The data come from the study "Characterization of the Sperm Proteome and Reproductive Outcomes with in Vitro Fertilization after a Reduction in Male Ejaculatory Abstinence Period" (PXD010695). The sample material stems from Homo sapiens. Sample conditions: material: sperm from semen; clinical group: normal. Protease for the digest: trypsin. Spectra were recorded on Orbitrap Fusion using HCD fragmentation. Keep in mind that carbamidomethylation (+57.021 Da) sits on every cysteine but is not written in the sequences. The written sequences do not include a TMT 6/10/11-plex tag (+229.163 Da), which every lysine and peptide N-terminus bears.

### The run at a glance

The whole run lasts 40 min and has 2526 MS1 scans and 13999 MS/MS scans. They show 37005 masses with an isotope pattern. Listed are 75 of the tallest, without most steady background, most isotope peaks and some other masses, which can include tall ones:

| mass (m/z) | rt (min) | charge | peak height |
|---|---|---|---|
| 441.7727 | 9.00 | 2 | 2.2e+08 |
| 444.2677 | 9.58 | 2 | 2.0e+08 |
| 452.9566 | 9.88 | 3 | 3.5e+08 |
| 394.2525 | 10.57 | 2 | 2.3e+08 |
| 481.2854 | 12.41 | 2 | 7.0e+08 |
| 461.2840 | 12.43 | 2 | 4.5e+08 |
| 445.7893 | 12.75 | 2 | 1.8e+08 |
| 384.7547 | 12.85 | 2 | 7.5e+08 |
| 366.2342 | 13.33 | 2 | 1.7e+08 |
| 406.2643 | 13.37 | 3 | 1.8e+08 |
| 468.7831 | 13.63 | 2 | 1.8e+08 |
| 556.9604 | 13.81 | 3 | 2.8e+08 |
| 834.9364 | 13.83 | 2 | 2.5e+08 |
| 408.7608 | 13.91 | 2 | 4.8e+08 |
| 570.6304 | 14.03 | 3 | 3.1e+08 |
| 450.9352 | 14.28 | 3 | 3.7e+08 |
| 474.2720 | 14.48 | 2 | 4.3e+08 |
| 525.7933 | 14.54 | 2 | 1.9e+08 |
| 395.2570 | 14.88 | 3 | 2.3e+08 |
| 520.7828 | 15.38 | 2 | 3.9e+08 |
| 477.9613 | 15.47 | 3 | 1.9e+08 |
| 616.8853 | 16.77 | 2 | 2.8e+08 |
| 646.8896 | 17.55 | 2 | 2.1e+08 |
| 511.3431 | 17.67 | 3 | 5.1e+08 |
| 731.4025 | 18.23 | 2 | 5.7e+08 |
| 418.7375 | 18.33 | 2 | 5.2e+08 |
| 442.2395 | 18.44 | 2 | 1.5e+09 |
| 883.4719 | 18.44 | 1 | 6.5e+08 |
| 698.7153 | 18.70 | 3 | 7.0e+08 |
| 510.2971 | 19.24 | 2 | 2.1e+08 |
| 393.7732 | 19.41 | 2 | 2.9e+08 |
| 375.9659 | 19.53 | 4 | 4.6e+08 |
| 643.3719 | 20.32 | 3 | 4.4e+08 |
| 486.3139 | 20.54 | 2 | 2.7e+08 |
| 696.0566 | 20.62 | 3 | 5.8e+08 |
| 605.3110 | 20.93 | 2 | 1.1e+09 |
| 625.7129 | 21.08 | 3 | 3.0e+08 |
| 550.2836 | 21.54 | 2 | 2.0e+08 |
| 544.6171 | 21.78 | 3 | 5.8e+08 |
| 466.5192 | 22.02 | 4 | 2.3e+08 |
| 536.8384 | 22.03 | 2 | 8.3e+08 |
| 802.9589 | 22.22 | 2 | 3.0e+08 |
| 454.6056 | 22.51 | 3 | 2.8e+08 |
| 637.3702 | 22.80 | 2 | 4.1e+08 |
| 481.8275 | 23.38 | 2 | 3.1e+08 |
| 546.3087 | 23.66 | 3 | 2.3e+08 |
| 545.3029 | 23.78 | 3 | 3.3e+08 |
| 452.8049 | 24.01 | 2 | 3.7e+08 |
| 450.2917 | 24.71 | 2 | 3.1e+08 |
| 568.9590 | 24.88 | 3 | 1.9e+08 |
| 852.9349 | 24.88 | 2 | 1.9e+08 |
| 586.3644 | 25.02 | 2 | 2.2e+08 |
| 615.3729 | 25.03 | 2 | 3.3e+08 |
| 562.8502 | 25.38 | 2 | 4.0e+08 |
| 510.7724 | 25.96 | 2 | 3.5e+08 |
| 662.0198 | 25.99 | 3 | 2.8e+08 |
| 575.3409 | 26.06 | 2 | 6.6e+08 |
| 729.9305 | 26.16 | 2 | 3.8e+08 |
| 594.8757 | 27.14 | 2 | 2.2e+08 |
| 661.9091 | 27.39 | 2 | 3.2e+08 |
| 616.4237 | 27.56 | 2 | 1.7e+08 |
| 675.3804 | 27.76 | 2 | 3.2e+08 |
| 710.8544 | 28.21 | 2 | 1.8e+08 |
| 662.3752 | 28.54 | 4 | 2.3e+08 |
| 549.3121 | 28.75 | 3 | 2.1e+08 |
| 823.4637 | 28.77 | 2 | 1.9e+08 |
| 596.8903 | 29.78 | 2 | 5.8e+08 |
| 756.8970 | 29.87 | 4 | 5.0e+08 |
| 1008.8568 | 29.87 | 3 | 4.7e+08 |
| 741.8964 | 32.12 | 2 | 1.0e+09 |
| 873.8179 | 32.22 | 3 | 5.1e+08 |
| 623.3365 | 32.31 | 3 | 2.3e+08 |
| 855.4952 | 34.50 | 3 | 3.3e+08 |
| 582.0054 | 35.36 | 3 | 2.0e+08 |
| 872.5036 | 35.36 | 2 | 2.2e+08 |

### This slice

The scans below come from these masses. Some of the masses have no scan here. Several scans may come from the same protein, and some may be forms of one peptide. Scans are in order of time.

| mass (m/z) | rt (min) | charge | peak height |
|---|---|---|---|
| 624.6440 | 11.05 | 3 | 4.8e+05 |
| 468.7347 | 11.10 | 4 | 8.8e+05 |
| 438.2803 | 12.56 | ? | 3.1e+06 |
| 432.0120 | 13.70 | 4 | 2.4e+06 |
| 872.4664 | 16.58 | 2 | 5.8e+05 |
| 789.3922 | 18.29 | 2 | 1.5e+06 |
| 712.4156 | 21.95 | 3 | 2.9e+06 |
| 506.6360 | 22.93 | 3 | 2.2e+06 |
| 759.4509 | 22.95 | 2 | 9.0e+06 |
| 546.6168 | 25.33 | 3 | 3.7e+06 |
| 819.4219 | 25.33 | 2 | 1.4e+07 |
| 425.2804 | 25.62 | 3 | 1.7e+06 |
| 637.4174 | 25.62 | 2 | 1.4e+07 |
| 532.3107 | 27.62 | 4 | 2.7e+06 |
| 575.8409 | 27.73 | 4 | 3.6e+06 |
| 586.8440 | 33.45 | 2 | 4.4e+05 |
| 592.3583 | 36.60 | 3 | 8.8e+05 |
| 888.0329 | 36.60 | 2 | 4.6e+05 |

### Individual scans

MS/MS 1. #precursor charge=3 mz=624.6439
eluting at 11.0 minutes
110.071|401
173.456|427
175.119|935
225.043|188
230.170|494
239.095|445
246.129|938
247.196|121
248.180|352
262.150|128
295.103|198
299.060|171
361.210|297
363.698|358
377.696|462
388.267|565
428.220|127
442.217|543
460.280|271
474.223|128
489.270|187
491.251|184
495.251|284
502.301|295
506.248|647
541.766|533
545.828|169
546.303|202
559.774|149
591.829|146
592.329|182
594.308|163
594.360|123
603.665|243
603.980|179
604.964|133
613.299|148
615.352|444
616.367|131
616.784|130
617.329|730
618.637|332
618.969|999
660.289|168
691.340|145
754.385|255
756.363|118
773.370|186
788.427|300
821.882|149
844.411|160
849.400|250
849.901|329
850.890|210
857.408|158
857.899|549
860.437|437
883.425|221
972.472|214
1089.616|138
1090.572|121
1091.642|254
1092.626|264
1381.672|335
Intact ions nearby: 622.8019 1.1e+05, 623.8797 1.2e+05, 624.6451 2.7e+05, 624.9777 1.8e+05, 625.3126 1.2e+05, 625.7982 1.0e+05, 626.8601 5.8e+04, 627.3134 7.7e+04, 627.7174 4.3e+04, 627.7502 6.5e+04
Sequences that fit:
#1 MQQHEQALADCRR (prob. 99%)
Labelled peaks:
110.071|401 "Imm-H"
173.456|427 "?"
175.119|935 "y1"
225.043|188 "?"
230.170|494 "intact tag"
239.095|445 "?"
246.129|938 "y3^2"
247.196|121 "?"
248.180|352 "?"
262.150|128 "?"
295.103|198 "?"
299.060|171 "?"
361.210|297 "b1"
363.698|358 "?"
377.696|462 "b4^2"
388.267|565 "?"
428.220|127 "?"
442.217|543 "b5^2"
460.280|271 "?"
474.223|128 "y3-NH3"
489.270|187 "b2"
491.251|184 "y3"
495.251|284 "y8^2"
502.301|295 "?"
506.248|647 "b6^2"
541.766|533 "b7^2"
545.828|169 "?"
546.303|202 "?"
559.774|149 "y9^2"
591.829|146 "?"
592.329|182 "?"
594.308|163 "?"
594.360|123 "?"
603.665|243 "?"
603.980|179 "?"
604.964|133 "?"
613.299|148 "?"
615.352|444 "?"
616.367|131 "?"
616.784|130 "?"
617.329|730 "b3"
618.637|332 "precursor-H2O^3"
618.969|999 "precursor-NH3^3"
660.289|168 "y5-NH3"
691.340|145 "b10^2"
754.385|255 "b4"
756.363|118 "y12^2"
773.370|186 "y6-NH3"
788.427|300 "?"
821.882|149 "?"
844.411|160 "y7-NH3"
849.400|250 "b12^2"
849.901|329 "b12^2 13C"
850.890|210 "?"
857.408|158 "?"
857.899|549 "?"
860.437|437 "?"
883.425|221 "b5"
972.472|214 "y8-NH3"
1089.616|138 "?"
1090.572|121 "?"
1091.642|254 "?"
1092.626|264 "?"
1381.672|335 "b10"

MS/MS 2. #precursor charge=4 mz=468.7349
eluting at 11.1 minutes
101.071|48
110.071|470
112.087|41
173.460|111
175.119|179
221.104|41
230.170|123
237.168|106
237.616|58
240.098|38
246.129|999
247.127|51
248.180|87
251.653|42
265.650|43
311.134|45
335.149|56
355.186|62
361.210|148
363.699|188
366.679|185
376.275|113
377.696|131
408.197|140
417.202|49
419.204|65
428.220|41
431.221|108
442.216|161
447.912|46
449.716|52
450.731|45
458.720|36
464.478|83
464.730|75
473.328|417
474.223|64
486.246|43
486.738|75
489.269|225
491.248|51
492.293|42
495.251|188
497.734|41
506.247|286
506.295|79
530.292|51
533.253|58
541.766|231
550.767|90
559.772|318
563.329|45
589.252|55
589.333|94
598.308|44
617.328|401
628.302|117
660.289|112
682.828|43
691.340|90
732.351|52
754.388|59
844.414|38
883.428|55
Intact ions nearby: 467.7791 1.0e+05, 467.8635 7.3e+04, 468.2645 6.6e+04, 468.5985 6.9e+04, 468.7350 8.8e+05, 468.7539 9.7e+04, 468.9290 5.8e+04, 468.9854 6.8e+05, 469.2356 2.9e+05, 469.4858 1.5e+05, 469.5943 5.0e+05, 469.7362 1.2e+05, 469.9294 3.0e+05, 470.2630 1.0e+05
Same neutral mass as scan 1, at another charge and at about the same time. Recurring here: scan 1's b6^2, b7^2, b10^2, y1, y3, y3^2, y8^2 and y9^2.
Sequences that fit:
#1 MQQHEQALADCRR (prob. 99%)
Labelled peaks:
101.071|48 "Imm-Q"
110.071|470 "Imm-H"
112.087|41 "Imm-R-NH3"
173.460|111 "?"
175.119|179 "y1"
221.104|41 "?"
230.170|123 "intact tag"
237.168|106 "?"
237.616|58 "y3-NH3^2"
240.098|38 "?"
246.129|999 "y3^2"
247.127|51 "?"
248.180|87 "?"
251.653|42 "?"
265.650|43 "?"
311.134|45 "?"
335.149|56 "?"
355.186|62 "?"
361.210|148 "b1"
363.699|188 "?"
366.679|185 "?"
376.275|113 "?"
377.696|131 "b4^2"
408.197|140 "?"
417.202|49 "?"
419.204|65 "y10^3"
428.220|41 "?"
431.221|108 "y7^2"
442.216|161 "b5^2"
447.912|46 "?"
449.716|52 "?"
450.731|45 "?"
458.720|36 "?"
464.478|83 "precursor-NH3^4"
464.730|75 "precursor-NH3^4 13C"
473.328|417 "?"
474.223|64 "y3-NH3"
486.246|43 "y8-H2O^2"
486.738|75 "y8-NH3^2"
489.269|225 "b2"
491.248|51 "y3"
492.293|42 "?"
495.251|188 "y8^2"
497.734|41 "b6-NH3^2"
506.247|286 "b6^2"
506.295|79 "?"
530.292|51 "?"
533.253|58 "b7-NH3^2"
541.766|231 "b7^2"
550.767|90 "y9-H2O^2"
559.772|318 "y9^2"
563.329|45 "?"
589.252|55 "y4-NH3"
589.333|94 "a3"
598.308|44 "b8^2"
617.328|401 "b3"
628.302|117 "y10^2"
660.289|112 "y5-NH3"
682.828|43 "b10-NH3^2"
691.340|90 "b10^2"
732.351|52 "?"
754.388|59 "b4"
844.414|38 "y7-NH3"
883.428|55 "b5"

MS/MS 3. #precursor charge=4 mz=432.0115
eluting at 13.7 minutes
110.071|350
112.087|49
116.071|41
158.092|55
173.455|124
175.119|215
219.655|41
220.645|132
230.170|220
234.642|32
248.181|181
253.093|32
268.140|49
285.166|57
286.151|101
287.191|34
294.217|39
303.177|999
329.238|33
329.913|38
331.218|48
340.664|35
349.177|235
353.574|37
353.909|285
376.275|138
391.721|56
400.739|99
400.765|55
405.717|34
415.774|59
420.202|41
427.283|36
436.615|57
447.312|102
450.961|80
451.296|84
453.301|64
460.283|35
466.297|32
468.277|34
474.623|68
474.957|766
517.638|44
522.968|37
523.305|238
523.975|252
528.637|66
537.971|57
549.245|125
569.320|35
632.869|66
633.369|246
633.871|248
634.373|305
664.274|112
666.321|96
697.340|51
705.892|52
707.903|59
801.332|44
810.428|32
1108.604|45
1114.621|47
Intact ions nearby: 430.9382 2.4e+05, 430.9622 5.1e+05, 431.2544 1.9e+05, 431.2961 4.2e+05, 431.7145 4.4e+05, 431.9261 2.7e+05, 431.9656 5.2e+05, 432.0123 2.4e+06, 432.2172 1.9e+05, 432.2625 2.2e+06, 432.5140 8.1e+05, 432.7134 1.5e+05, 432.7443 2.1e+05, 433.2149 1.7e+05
Sequences that fit:
#1 KKDFTDQR (prob. 65%)
#2 anything else (prob. 35%)
Labelled peaks:
110.071|350 "?"
112.087|49 "Imm-R-NH3"
116.071|41 "?"
158.092|55 "y1-NH3"
173.455|124 "?"
175.119|215 "y1"
219.655|41 "?"
220.645|132 "?"
230.170|220 "intact tag"
234.642|32 "?"
248.181|181 "?"
253.093|32 "?"
268.140|49 "?"
285.166|57 "y2-H2O"
286.151|101 "y2-NH3"
287.191|34 "?"
294.217|39 "b1^2"
303.177|999 "y2"
329.238|33 "?"
329.913|38 "?"
331.218|48 "?"
340.664|35 "?"
349.177|235 "?"
353.574|37 "?"
353.909|285 "b3^3"
376.275|138 "?"
391.721|56 "?"
400.739|99 "?"
400.765|55 "?"
405.717|34 "?"
415.774|59 "?"
420.202|41 "?"
427.283|36 "?"
436.615|57 "b5^3"
447.312|102 "?"
450.961|80 "?"
451.296|84 "?"
453.301|64 "?"
460.283|35 "?"
466.297|32 "?"
468.277|34 "?"
474.623|68 "?"
474.957|766 "b6^3"
517.638|44 "b7^3"
522.968|37 "?"
523.305|238 "?"
523.975|252 "?"
528.637|66 "?"
537.971|57 "?"
549.245|125 "?"
569.320|35 "?"
632.869|66 "?"
633.369|246 "?"
633.871|248 "?"
634.373|305 "?"
664.274|112 "?"
666.321|96 "y5"
697.340|51 "?"
705.892|52 "?"
707.903|59 "?"
801.332|44 "?"
810.428|32 "?"
1108.604|45 "?"
1114.621|47 "?"

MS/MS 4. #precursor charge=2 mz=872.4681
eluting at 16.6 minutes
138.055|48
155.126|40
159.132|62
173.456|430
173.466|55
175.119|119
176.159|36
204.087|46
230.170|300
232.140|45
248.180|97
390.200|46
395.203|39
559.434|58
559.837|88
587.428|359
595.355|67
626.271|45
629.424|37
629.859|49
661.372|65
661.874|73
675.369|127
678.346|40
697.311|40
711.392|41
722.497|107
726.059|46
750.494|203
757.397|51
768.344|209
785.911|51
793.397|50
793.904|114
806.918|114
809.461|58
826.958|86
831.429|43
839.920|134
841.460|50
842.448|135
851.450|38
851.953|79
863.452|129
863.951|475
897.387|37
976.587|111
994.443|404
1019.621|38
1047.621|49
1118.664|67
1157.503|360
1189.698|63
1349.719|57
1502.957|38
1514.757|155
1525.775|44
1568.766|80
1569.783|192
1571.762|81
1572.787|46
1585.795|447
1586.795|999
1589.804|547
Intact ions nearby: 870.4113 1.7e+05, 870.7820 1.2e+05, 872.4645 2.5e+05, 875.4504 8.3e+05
Sequences that fit:
#1 KYPEAAACYGR (prob. 99%)
Labelled peaks:
138.055|48 "?"
155.126|40 "?"
159.132|62 "?"
173.456|430 "?"
173.466|55 "?"
175.119|119 "y1"
176.159|36 "?"
204.087|46 "?"
230.170|300 "intact tag"
232.140|45 "y2"
248.180|97 "?"
390.200|46 "?"
395.203|39 "y3"
559.434|58 "a1"
559.837|88 "b6^2"
587.428|359 "b1"
595.355|67 "b7^2"
626.271|45 "y5"
629.424|37 "?"
629.859|49 "?"
661.372|65 "?"
661.874|73 "?"
675.369|127 "b8^2"
678.346|40 "?"
697.311|40 "y6"
711.392|41 "?"
722.497|107 "a2"
726.059|46 "?"
750.494|203 "b2"
757.397|51 "?"
768.344|209 "y7"
785.911|51 "?"
793.397|50 "?"
793.904|114 "?"
806.918|114 "?"
809.461|58 "?"
826.958|86 "?"
831.429|43 "?"
839.920|134 "?"
841.460|50 "?"
842.448|135 "?"
851.450|38 "?"
851.953|79 "?"
863.452|129 "precursor-H2O^2"
863.951|475 "precursor-NH3^2"
897.387|37 "y8"
976.587|111 "b4"
994.443|404 "y9"
1019.621|38 "?"
1047.621|49 "b5"
1118.664|67 "b6"
1157.503|360 "y10"
1189.698|63 "b7"
1349.719|57 "b8"
1502.957|38 "?"
1514.757|155 "?"
1525.775|44 "?"
1568.766|80 "?"
1569.783|192 "?"
1571.762|81 "?"
1572.787|46 "?"
1585.795|447 "?"
1586.795|999 "?"
1589.804|547 "?"

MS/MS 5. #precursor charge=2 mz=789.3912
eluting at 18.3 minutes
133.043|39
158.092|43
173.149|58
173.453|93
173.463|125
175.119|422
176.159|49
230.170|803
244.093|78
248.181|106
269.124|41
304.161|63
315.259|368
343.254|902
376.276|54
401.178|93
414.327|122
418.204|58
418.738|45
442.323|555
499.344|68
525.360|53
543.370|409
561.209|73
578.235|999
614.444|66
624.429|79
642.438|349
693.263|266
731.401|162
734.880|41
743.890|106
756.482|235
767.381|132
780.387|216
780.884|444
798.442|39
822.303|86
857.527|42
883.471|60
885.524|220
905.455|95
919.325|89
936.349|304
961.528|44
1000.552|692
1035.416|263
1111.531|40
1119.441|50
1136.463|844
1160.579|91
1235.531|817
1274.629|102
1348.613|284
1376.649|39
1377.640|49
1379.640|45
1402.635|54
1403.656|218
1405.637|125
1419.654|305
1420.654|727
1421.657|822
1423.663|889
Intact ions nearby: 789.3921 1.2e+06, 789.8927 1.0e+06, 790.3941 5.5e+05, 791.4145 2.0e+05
Sequences that fit:
#1 LVTVNEDCNER (prob. 99%)
Labelled peaks:
133.043|39 "Imm-C(cam)"
158.092|43 "y1-NH3"
173.149|58 "?"
173.453|93 "?"
173.463|125 "?"
175.119|422 "y1"
176.159|49 "?"
230.170|803 "intact tag"
244.093|78 "internal-NE"
248.181|106 "?"
269.124|41 "?"
304.161|63 "y2"
315.259|368 "a1"
343.254|902 "b1"
376.276|54 "?"
401.178|93 "y3-NH3"
414.327|122 "a2"
418.204|58 "y3"
418.738|45 "?"
442.323|555 "b2"
499.344|68 "?"
525.360|53 "b3-H2O"
543.370|409 "b3"
561.209|73 "y4-NH3"
578.235|999 "y4"
614.444|66 "a4"
624.429|79 "b4-H2O"
642.438|349 "b4"
693.263|266 "y5"
731.401|162 "?"
734.880|41 "?"
743.890|106 "?"
756.482|235 "b5"
767.381|132 "?"
780.387|216 "precursor-H2O^2"
780.884|444 "precursor-NH3^2"
798.442|39 "?"
822.303|86 "y6"
857.527|42 "a6"
883.471|60 "?"
885.524|220 "b6"
905.455|95 "?"
919.325|89 "y7-NH3"
936.349|304 "y7"
961.528|44 "?"
1000.552|692 "b7"
1035.416|263 "y8"
1111.531|40 "?"
1119.441|50 "y9-NH3"
1136.463|844 "y9"
1160.579|91 "b8"
1235.531|817 "y10"
1274.629|102 "b9"
1348.613|284 "?"
1376.649|39 "?"
1377.640|49 "?"
1379.640|45 "?"
1402.635|54 "?"
1403.656|218 "b10"
1405.637|125 "?"
1419.654|305 "?"
1420.654|727 "?"
1421.657|822 "?"
1423.663|889 "?"

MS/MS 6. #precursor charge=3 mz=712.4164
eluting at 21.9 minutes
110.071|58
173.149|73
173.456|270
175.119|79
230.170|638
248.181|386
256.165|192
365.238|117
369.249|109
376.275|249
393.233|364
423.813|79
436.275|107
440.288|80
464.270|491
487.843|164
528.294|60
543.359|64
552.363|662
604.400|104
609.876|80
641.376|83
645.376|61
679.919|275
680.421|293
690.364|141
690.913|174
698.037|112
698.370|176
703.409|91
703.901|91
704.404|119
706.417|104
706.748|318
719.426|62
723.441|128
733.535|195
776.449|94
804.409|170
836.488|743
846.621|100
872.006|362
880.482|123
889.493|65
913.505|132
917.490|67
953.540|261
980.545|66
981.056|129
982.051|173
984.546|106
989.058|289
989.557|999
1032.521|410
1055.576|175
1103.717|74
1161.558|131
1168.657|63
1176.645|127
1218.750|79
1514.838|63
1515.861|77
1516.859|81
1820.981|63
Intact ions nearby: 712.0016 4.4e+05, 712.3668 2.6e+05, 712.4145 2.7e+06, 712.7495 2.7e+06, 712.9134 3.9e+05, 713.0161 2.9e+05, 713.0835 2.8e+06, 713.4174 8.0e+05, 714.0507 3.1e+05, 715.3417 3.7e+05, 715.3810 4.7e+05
Sequences that fit:
#1 YAPENLDEQIKK (prob. 99%)
Labelled peaks:
110.071|58 "?"
173.149|73 "?"
173.456|270 "?"
175.119|79 "?"
230.170|638 "intact tag"
248.181|386 "?"
256.165|192 "?"
365.238|117 "a1"
369.249|109 "?"
376.275|249 "y1"
393.233|364 "b1"
423.813|79 "y3^2"
436.275|107 "a2"
440.288|80 "?"
464.270|491 "b2"
487.843|164 "y4^2"
528.294|60 "?"
543.359|64 "y5-H2O^2"
552.363|662 "y5^2"
604.400|104 "?"
609.876|80 "y6^2"
641.376|83 "?"
645.376|61 "?"
679.919|275 "?"
680.421|293 "?"
690.364|141 "b4"
690.913|174 "?"
698.037|112 "?"
698.370|176 "?"
703.409|91 "?"
703.901|91 "?"
704.404|119 "?"
706.417|104 "precursor-H2O^3"
706.748|318 "?"
719.426|62 "?"
723.441|128 "y8^2"
733.535|195 "y2"
776.449|94 "?"
804.409|170 "b5"
836.488|743 "y10^2"
846.621|100 "y3"
872.006|362 "y11^2"
880.482|123 "b11^2"
889.493|65 "a6"
913.505|132 "?"
917.490|67 "b6"
953.540|261 "?"
980.545|66 "?"
981.056|129 "?"
982.051|173 "?"
984.546|106 "?"
989.058|289 "?"
989.557|999 "?"
1032.521|410 "b7"
1055.576|175 "?"
1103.717|74 "y5"
1161.558|131 "b8"
1168.657|63 "?"
1176.645|127 "?"
1218.750|79 "y6"
1514.838|63 "?"
1515.861|77 "?"
1516.859|81 "?"
1820.981|63 "?"

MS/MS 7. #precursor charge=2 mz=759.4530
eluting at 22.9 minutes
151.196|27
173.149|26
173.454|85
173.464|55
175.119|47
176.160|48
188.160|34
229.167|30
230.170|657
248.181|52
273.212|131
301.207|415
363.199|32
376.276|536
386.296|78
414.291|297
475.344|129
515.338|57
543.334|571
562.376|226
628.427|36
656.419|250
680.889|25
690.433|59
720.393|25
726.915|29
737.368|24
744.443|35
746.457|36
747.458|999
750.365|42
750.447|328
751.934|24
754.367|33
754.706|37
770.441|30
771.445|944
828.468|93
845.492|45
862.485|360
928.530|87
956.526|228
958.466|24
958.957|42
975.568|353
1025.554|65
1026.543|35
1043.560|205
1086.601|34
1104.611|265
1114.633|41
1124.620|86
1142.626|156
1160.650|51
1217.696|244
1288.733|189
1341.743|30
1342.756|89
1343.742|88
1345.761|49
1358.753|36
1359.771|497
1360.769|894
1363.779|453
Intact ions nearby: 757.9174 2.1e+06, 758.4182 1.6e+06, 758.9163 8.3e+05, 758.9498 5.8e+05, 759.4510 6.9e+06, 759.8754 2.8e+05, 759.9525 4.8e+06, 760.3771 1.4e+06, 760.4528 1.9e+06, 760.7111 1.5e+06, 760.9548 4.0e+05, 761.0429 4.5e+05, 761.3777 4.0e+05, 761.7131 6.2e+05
Sequences that fit:
#1 ALELDGQSVK (prob. 99%)
Labelled peaks:
151.196|27 "?"
173.149|26 "?"
173.454|85 "?"
173.464|55 "?"
175.119|47 "?"
176.160|48 "?"
188.160|34 "?"
229.167|30 "?"
230.170|657 "intact tag"
248.181|52 "?"
273.212|131 "a1"
301.207|415 "b1"
363.199|32 "?"
376.276|536 "y1"
386.296|78 "a2"
414.291|297 "b2"
475.344|129 "y2"
515.338|57 "a3"
543.334|571 "b3"
562.376|226 "y3"
628.427|36 "a4"
656.419|250 "b4"
680.889|25 "?"
690.433|59 "y4"
720.393|25 "?"
726.915|29 "?"
737.368|24 "?"
744.443|35 "?"
746.457|36 "?"
747.458|999 "y5"
750.365|42 "?"
750.447|328 "precursor-H2O^2"
751.934|24 "?"
754.367|33 "?"
754.706|37 "?"
770.441|30 "?"
771.445|944 "b5"
828.468|93 "b6"
845.492|45 "?"
862.485|360 "y6"
928.530|87 "a7"
956.526|228 "b7"
958.466|24 "?"
958.957|42 "?"
975.568|353 "y7"
1025.554|65 "b8-H2O"
1026.543|35 "?"
1043.560|205 "b8"
1086.601|34 "y8-H2O"
1104.611|265 "y8"
1114.633|41 "a9"
1124.620|86 "b9-H2O"
1142.626|156 "b9"
1160.650|51 "?"
1217.696|244 "y9"
1288.733|189 "?"
1341.743|30 "?"
1342.756|89 "?"
1343.742|88 "?"
1345.761|49 "?"
1358.753|36 "?"
1359.771|497 "?"
1360.769|894 "?"
1363.779|453 "?"

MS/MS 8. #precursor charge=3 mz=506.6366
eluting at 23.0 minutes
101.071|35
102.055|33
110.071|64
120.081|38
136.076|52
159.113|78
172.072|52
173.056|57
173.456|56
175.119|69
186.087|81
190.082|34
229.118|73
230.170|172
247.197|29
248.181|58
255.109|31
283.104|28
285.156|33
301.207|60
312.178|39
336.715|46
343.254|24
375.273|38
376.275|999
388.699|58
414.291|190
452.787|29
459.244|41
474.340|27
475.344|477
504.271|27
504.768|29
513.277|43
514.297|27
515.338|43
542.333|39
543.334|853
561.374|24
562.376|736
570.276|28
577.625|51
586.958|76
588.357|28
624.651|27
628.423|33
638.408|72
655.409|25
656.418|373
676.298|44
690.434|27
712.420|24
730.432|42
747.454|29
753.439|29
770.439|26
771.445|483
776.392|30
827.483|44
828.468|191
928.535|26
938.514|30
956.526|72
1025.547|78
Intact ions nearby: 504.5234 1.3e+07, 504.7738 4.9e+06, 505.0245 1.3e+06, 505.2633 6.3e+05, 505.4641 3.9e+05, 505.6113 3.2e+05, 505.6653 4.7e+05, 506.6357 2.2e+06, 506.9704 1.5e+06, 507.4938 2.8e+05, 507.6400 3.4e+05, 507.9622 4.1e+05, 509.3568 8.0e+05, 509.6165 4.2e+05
Same neutral mass as scan 7, in a different charge state and at about the same time. Recurring here: scan 7's b5, b6, b7, y1, y2, y3, y4 and y5.
Sequences that fit:
#1 ALELDGQSVK (prob. 99%)
Labelled peaks:
101.071|35 "Imm-Q"
102.055|33 "Imm-E"
110.071|64 "?"
120.081|38 "?"
136.076|52 "?"
159.113|78 "?"
172.072|52 "?"
173.056|57 "internal-DG"
173.456|56 "?"
175.119|69 "?"
186.087|81 "internal-GQ"
190.082|34 "?"
229.118|73 "internal-LD"
230.170|172 "intact tag"
247.197|29 "?"
248.181|58 "?"
255.109|31 "?"
283.104|28 "?"
285.156|33 "?"
301.207|60 "b1"
312.178|39 "?"
336.715|46 "y4-H2O^2"
343.254|24 "?"
375.273|38 "?"
376.275|999 "y1"
388.699|58 "?"
414.291|190 "b2"
452.787|29 "?"
459.244|41 "?"
474.340|27 "?"
475.344|477 "y2"
504.271|27 "?"
504.768|29 "?"
513.277|43 "?"
514.297|27 "?"
515.338|43 "a3"
542.333|39 "?"
543.334|853 "b3"
561.374|24 "?"
562.376|736 "y3"
570.276|28 "?"
577.625|51 "?"
586.958|76 "?"
588.357|28 "?"
624.651|27 "?"
628.423|33 "a4"
638.408|72 "b4-H2O"
655.409|25 "?"
656.418|373 "b4"
676.298|44 "?"
690.434|27 "y4"
712.420|24 "?"
730.432|42 "y5-NH3"
747.454|29 "y5"
753.439|29 "b5-H2O"
770.439|26 "?"
771.445|483 "b5"
776.392|30 "?"
827.483|44 "?"
828.468|191 "b6"
928.535|26 "a7"
938.514|30 "b7-H2O"
956.526|72 "b7"
1025.547|78 "b8-H2O"

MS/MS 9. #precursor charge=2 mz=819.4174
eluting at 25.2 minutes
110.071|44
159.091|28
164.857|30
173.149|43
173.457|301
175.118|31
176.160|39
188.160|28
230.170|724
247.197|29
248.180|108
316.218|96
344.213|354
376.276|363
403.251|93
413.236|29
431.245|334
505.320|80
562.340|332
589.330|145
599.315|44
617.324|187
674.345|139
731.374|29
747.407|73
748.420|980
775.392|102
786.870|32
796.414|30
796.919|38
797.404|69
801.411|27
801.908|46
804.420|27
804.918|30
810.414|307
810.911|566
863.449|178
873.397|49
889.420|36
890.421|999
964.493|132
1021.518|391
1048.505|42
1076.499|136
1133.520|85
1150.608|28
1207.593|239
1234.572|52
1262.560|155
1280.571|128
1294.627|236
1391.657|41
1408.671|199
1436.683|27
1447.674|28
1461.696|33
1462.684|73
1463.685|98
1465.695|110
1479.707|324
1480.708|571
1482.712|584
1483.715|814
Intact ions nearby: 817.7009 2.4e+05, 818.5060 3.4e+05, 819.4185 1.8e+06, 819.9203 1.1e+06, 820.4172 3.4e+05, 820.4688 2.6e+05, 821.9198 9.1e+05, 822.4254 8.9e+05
Sequences that fit:
#1 NSWGTDWGEK (prob. 99%)
Labelled peaks:
110.071|44 "?"
159.091|28 "Imm-W"
164.857|30 "?"
173.149|43 "?"
173.457|301 "?"
175.118|31 "?"
176.160|39 "?"
188.160|28 "?"
230.170|724 "intact tag"
247.197|29 "?"
248.180|108 "?"
316.218|96 "a1"
344.213|354 "b1"
376.276|363 "y1"
403.251|93 "a2"
413.236|29 "b2-H2O"
431.245|334 "b2"
505.320|80 "y2"
562.340|332 "y3"
589.330|145 "a3"
599.315|44 "b3-H2O"
617.324|187 "b3"
674.345|139 "b4"
731.374|29 "?"
747.407|73 "?"
748.420|980 "y4"
775.392|102 "b5"
786.870|32 "?"
796.414|30 "?"
796.919|38 "?"
797.404|69 "?"
801.411|27 "?"
801.908|46 "?"
804.420|27 "?"
804.918|30 "?"
810.414|307 "precursor-H2O^2"
810.911|566 "precursor-NH3^2"
863.449|178 "y5"
873.397|49 "b6-NH3"
889.420|36 "?"
890.421|999 "b6"
964.493|132 "y6"
1021.518|391 "y7"
1048.505|42 "a7"
1076.499|136 "b7"
1133.520|85 "b8"
1150.608|28 "?"
1207.593|239 "y8"
1234.572|52 "a9"
1262.560|155 "b9"
1280.571|128 "?"
1294.627|236 "y9"
1391.657|41 "?"
1408.671|199 "?"
1436.683|27 "?"
1447.674|28 "?"
1461.696|33 "?"
1462.684|73 "?"
1463.685|98 "?"
1465.695|110 "?"
1479.707|324 "?"
1480.708|571 "?"
1482.712|584 "?"
1483.715|814 "?"

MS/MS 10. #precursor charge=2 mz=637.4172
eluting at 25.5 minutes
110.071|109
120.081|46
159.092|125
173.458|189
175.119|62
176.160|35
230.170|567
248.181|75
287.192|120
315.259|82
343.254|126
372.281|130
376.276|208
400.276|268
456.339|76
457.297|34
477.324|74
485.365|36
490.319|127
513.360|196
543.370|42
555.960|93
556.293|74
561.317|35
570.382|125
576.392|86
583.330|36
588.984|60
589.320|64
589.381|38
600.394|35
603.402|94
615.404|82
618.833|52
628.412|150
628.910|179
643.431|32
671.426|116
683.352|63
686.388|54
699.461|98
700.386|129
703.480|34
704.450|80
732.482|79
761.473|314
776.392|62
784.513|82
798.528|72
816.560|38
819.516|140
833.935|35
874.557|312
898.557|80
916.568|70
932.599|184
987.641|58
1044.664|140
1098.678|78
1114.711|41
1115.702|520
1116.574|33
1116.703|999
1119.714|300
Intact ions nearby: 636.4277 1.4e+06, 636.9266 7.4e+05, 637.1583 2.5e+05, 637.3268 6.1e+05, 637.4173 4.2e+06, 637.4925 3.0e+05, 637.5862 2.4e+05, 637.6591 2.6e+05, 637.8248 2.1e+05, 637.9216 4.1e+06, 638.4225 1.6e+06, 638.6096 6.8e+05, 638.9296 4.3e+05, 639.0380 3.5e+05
Sequences that fit:
#1 GILGTLNK (prob. 99%)
Labelled peaks:
110.071|109 "?"
120.081|46 "?"
159.092|125 "?"
173.458|189 "?"
175.119|62 "?"
176.160|35 "?"
230.170|567 "intact tag"
248.181|75 "?"
287.192|120 "b1"
315.259|82 "?"
343.254|126 "?"
372.281|130 "a2"
376.276|208 "y1"
400.276|268 "b2"
456.339|76 "?"
457.297|34 "?"
477.324|74 "?"
485.365|36 "a3"
490.319|127 "y2"
513.360|196 "b3"
543.370|42 "?"
555.960|93 "?"
556.293|74 "?"
561.317|35 "?"
570.382|125 "b4"
576.392|86 "?"
583.330|36 "?"
588.984|60 "?"
589.320|64 "?"
589.381|38 "?"
600.394|35 "?"
603.402|94 "y3"
615.404|82 "?"
618.833|52 "?"
628.412|150 "precursor-H2O^2"
628.910|179 "precursor-H2O^2 13C"
643.431|32 "a5"
671.426|116 "b5"
683.352|63 "?"
686.388|54 "?"
699.461|98 "?"
700.386|129 "?"
703.480|34 "?"
704.450|80 "y4"
732.482|79 "?"
761.473|314 "y5"
776.392|62 "?"
784.513|82 "b6"
798.528|72 "?"
816.560|38 "?"
819.516|140 "?"
833.935|35 "?"
874.557|312 "y6"
898.557|80 "b7"
916.568|70 "?"
932.599|184 "?"
987.641|58 "y7"
1044.664|140 "?"
1098.678|78 "?"
1114.711|41 "?"
1115.702|520 "?"
1116.574|33 "?"
1116.703|999 "?"
1119.714|300 "?"
Probably mixed in: ILSGVVTK (2+, m/z 637.93): 456.339 b2 | 477.324 y2 | 543.370 b3 | 576.392 y3 | 600.394 b4 | 699.461 b5 | 732.482 y5 | 798.528 b6 | 819.516 y6 | 932.599 y7

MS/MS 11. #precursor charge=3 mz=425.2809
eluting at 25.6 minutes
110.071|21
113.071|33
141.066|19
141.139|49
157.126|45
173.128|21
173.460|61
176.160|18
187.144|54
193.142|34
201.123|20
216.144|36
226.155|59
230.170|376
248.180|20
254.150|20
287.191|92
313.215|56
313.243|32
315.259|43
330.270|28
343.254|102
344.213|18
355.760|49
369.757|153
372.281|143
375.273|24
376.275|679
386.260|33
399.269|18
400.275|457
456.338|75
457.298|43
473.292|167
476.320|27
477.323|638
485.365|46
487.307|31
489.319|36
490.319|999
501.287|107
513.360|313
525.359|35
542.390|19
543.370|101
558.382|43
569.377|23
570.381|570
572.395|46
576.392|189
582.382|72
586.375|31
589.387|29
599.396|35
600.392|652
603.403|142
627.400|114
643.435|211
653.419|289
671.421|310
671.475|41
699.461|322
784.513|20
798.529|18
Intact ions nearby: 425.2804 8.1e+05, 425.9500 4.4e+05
Same neutral mass as scan 10, at another charge and at about the same time. Recurring here: that scan's b1, b2, b3, b4, b6, y1, y2 and y3.
Sequences that fit:
#1 GILGTLNK (prob. 99%)
Labelled peaks:
110.071|21 "?"
113.071|33 "?"
141.066|19 "?"
141.139|49 "?"
157.126|45 "?"
173.128|21 "?"
173.460|61 "?"
176.160|18 "?"
187.144|54 "?"
193.142|34 "?"
201.123|20 "?"
216.144|36 "?"
226.155|59 "?"
230.170|376 "intact tag"
248.180|20 "?"
254.150|20 "?"
287.191|92 "b1"
313.215|56 "?"
313.243|32 "?"
315.259|43 "?"
330.270|28 "?"
343.254|102 "?"
344.213|18 "y4-NH3^2"
355.760|49 "?"
369.757|153 "?"
372.281|143 "a2"
375.273|24 "?"
376.275|679 "y1"
386.260|33 "?"
399.269|18 "?"
400.275|457 "b2"
456.338|75 "?"
457.298|43 "?"
473.292|167 "y2-NH3"
476.320|27 "?"
477.323|638 "?"
485.365|46 "a3"
487.307|31 "?"
489.319|36 "?"
490.319|999 "y2"
501.287|107 "?"
513.360|313 "b3"
525.359|35 "?"
542.390|19 "a4"
543.370|101 "?"
558.382|43 "?"
569.377|23 "?"
570.381|570 "b4"
572.395|46 "?"
576.392|189 "?"
582.382|72 "?"
586.375|31 "y3-NH3"
589.387|29 "?"
599.396|35 "?"
600.392|652 "?"
603.403|142 "y3"
627.400|114 "?"
643.435|211 "?"
653.419|289 "b5-H2O"
671.421|310 "?"
671.475|41 "?"
699.461|322 "?"
784.513|20 "b6"
798.529|18 "?"

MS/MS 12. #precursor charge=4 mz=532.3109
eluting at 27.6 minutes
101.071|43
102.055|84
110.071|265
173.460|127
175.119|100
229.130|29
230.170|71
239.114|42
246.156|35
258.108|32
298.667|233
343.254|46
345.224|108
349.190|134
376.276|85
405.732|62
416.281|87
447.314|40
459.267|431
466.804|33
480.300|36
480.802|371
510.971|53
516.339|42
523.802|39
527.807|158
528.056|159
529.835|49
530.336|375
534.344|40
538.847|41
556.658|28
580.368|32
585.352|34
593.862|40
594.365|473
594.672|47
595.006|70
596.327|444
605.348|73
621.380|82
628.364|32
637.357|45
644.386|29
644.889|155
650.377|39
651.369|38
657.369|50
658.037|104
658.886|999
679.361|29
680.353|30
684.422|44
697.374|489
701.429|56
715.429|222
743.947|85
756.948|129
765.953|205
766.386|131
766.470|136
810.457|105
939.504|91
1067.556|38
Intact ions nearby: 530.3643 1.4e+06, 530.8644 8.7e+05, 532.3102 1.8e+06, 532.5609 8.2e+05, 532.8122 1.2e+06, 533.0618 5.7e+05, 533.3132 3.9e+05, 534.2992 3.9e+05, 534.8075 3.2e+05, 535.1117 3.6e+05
Sequences that fit:
#1 LMKEVQEITHNVAR (prob. 99%)
Labelled peaks:
101.071|43 "Imm-Q"
102.055|84 "Imm-E"
110.071|265 "Imm-H"
173.460|127 "?"
175.119|100 "y1"
229.130|29 "y2-NH3"
230.170|71 "intact tag"
239.114|42 "internal-TH"
246.156|35 "y2"
258.108|32 "internal-QE"
298.667|233 "y5^2"
343.254|46 "b1"
345.224|108 "y3"
349.190|134 "y6^2"
376.276|85 "?"
405.732|62 "y7^2"
416.281|87 "b3^2"
447.314|40 "?"
459.267|431 "y4"
466.804|33 "?"
480.300|36 "?"
480.802|371 "b4^2"
510.971|53 "?"
516.339|42 "?"
523.802|39 "?"
527.807|158 "precursor-H2O^4"
528.056|159 "precursor-NH3^4"
529.835|49 "?"
530.336|375 "b5^2"
534.344|40 "?"
538.847|41 "?"
556.658|28 "b10^3"
580.368|32 "?"
585.352|34 "?"
593.862|40 "?"
594.365|473 "b6^2"
594.672|47 "b11^3"
595.006|70 "b11^3 13C"
596.327|444 "y5"
605.348|73 "?"
621.380|82 "?"
628.364|32 "?"
637.357|45 "?"
644.386|29 "?"
644.889|155 "?"
650.377|39 "b7-NH3^2"
651.369|38 "b13^3"
657.369|50 "?"
658.037|104 "?"
658.886|999 "b7^2"
679.361|29 "y6-H2O"
680.353|30 "y6-NH3"
684.422|44 "?"
697.374|489 "y6"
701.429|56 "?"
715.429|222 "b8^2"
743.947|85 "?"
756.948|129 "b9-H2O^2"
765.953|205 "b9^2"
766.386|131 "?"
766.470|136 "?"
810.457|105 "y7"
939.504|91 "y8"
1067.556|38 "y9"

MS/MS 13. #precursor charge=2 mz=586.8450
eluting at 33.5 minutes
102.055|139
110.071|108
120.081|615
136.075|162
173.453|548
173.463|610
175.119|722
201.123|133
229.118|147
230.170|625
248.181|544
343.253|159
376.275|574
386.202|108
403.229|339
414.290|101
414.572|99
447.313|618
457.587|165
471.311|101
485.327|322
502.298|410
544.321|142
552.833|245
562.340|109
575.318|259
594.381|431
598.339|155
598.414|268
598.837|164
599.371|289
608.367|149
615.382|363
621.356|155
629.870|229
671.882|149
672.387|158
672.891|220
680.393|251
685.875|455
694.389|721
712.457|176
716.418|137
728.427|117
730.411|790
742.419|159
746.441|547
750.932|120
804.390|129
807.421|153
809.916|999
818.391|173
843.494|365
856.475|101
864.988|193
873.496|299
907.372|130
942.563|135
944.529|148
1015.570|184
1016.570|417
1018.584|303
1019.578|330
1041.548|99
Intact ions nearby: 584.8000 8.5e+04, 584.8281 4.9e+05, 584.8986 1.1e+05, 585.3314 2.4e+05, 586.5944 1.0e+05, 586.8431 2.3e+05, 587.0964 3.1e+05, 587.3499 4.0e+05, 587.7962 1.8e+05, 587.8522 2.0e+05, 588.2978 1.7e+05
Sequences that fit: no confident match

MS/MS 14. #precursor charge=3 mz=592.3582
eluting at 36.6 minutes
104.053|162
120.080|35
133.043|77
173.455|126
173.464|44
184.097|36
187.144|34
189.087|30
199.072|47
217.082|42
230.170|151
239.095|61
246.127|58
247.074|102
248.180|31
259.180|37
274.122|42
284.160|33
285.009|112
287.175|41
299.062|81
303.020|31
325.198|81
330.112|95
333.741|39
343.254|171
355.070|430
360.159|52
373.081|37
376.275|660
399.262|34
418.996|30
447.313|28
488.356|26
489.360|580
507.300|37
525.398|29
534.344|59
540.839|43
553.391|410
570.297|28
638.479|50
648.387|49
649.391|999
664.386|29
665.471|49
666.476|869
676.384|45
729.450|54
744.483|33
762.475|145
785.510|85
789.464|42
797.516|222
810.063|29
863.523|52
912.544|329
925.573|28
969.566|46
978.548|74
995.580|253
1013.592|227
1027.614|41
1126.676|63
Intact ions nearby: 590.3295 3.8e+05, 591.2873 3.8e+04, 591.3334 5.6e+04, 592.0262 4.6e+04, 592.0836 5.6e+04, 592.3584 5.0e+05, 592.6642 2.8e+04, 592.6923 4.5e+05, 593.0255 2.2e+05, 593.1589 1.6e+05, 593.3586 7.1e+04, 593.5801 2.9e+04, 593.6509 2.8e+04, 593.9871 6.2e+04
Sequences that fit:
#1 LPLLMDTLCLK (prob. 99%)
Labelled peaks:
104.053|162 "Imm-M"
120.080|35 "?"
133.043|77 "Imm-C(cam)"
173.455|126 "?"
173.464|44 "?"
184.097|36 "?"
187.144|34 "?"
189.087|30 "internal-DT-CO"
199.072|47 "internal-DT-H2O"
217.082|42 "internal-DT"
230.170|151 "intact tag"
239.095|61 "?"
246.127|58 "internal-LC-CO"
247.074|102 "internal-MD"
248.180|31 "?"
259.180|37 "?"
274.122|42 "internal-LC"
284.160|33 "?"
285.009|112 "?"
287.175|41 "?"
299.062|81 "?"
303.020|31 "?"
325.198|81 "y3^2"
330.112|95 "?"
333.741|39 "?"
343.254|171 "b1"
355.070|430 "?"
360.159|52 "internal-LMD"
373.081|37 "?"
376.275|660 "y1"
399.262|34 "?"
418.996|30 "?"
447.313|28 "?"
488.356|26 "?"
489.360|580 "y2"
507.300|37 "?"
525.398|29 "a3"
534.344|59 "?"
540.839|43 "?"
553.391|410 "b3"
570.297|28 "internal-PLLMD"
638.479|50 "a4"
648.387|49 "?"
649.391|999 "y3"
664.386|29 "?"
665.471|49 "?"
666.476|869 "b4"
676.384|45 "?"
729.450|54 "?"
744.483|33 "?"
762.475|145 "y4"
785.510|85 "?"
789.464|42 "?"
797.516|222 "b5"
810.063|29 "?"
863.523|52 "y5"
912.544|329 "b6"
925.573|28 "?"
969.566|46 "?"
978.548|74 "y6"
995.580|253 "b7-H2O"
1013.592|227 "b7"
1027.614|41 "?"
1126.676|63 "b8"

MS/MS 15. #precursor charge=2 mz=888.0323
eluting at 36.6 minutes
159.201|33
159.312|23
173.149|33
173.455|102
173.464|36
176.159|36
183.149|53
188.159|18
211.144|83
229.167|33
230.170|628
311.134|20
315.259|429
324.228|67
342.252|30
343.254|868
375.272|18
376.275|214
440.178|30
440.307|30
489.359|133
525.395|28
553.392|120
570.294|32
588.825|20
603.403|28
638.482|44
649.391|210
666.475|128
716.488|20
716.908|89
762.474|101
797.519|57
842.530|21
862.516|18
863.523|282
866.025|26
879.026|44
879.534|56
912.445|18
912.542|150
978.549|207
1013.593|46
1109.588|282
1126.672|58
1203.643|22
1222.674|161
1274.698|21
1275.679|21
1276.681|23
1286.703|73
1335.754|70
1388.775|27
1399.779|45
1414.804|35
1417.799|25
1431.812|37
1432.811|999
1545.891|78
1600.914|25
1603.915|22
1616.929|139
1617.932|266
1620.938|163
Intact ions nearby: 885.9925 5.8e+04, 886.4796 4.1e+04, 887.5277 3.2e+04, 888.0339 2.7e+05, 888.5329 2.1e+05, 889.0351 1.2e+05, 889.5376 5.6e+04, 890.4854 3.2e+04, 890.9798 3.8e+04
The same neutral mass as scan 14, in a different charge state and at about the same time. Shared peaks include that scan's b7, b8, y1, y2, y3, y4, y5 and y6.
Sequences that fit:
#1 LPLLMDTLCLK (prob. 99%)
Labelled peaks:
159.201|33 "?"
159.312|23 "?"
173.149|33 "?"
173.455|102 "?"
173.464|36 "?"
176.159|36 "?"
183.149|53 "internal-PL-CO"
188.159|18 "?"
211.144|83 "internal-PL"
229.167|33 "?"
230.170|628 "intact tag"
311.134|20 "?"
315.259|429 "a1"
324.228|67 "internal-PLL"
342.252|30 "?"
343.254|868 "b1"
375.272|18 "?"
376.275|214 "y1"
440.178|30 "?"
440.307|30 "b2"
489.359|133 "y2"
525.395|28 "a3"
553.392|120 "b3"
570.294|32 "internal-PLLMD"
588.825|20 "?"
603.403|28 "?"
638.482|44 "a4"
649.391|210 "y3"
666.475|128 "b4"
716.488|20 "?"
716.908|89 "y10^2"
762.474|101 "y4"
797.519|57 "b5"
842.530|21 "?"
862.516|18 "?"
863.523|282 "y5"
866.025|26 "?"
879.026|44 "precursor-H2O^2"
879.534|56 "precursor-H2O^2 13C"
912.445|18 "?"
912.542|150 "b6"
978.549|207 "y6"
1013.593|46 "b7"
1109.588|282 "y7"
1126.672|58 "b8"
1203.643|22 "?"
1222.674|161 "y8"
1274.698|21 "?"
1275.679|21 "?"
1276.681|23 "?"
1286.703|73 "b9"
1335.754|70 "y9"
1388.775|27 "?"
1399.779|45 "b10"
1414.804|35 "y10-H2O"
1417.799|25 "?"
1431.812|37 "?"
1432.811|999 "y10"
1545.891|78 "?"
1600.914|25 "?"
1603.915|22 "?"
1616.929|139 "?"
1617.932|266 "?"
1620.938|163 "?"

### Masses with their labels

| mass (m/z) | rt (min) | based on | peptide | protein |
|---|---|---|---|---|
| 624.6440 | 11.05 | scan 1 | MQQHEQALADCRR | STUB1 |
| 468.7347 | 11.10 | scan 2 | MQQHEQALADCRR | STUB1 |
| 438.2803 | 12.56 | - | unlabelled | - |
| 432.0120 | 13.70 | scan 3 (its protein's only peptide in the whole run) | KKDFTDQR (uncertain) | SPATA7 (or a close relative), if the peptide is right (rests on one peptide) |
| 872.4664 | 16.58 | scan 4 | KYPEAAACYGR | STUB1 |
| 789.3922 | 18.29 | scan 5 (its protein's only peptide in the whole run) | LVTVNEDCNER | TSNAXIP1 (rests on one peptide) |
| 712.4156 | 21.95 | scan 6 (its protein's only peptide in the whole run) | YAPENLDEQIKK | ACAD9 (rests on one peptide) |
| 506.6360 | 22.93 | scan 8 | ALELDGQSVK | STUB1 |
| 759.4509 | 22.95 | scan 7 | ALELDGQSVK | STUB1 |
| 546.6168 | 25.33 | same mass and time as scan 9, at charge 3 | NSWGTDWGEK | CTSF |
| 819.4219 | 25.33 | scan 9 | NSWGTDWGEK | CTSF |
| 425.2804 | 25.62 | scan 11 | GILGTLNK | SHTN1 |
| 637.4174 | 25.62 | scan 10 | GILGTLNK | SHTN1 |
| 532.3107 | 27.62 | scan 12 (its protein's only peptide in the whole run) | LMKEVQEITHNVAR | TEKT1 (rests on one peptide) |
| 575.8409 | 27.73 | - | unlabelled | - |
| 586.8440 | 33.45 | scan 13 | unlabelled | - |
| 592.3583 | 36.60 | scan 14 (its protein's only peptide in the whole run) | LPLLMDTLCLK | ARHGEF16 (rests on one peptide) |
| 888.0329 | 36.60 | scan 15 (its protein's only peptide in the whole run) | LPLLMDTLCLK | ARHGEF16 (rests on one peptide) |

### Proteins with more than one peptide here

- Scans 1, 2, 4, 7 and 8: 3 peptides of E3 ubiquitin-protein ligase CHIP (STUB1, Q9UNE7). These scans cover residues 41-51 and 73-95 of its 303 residues.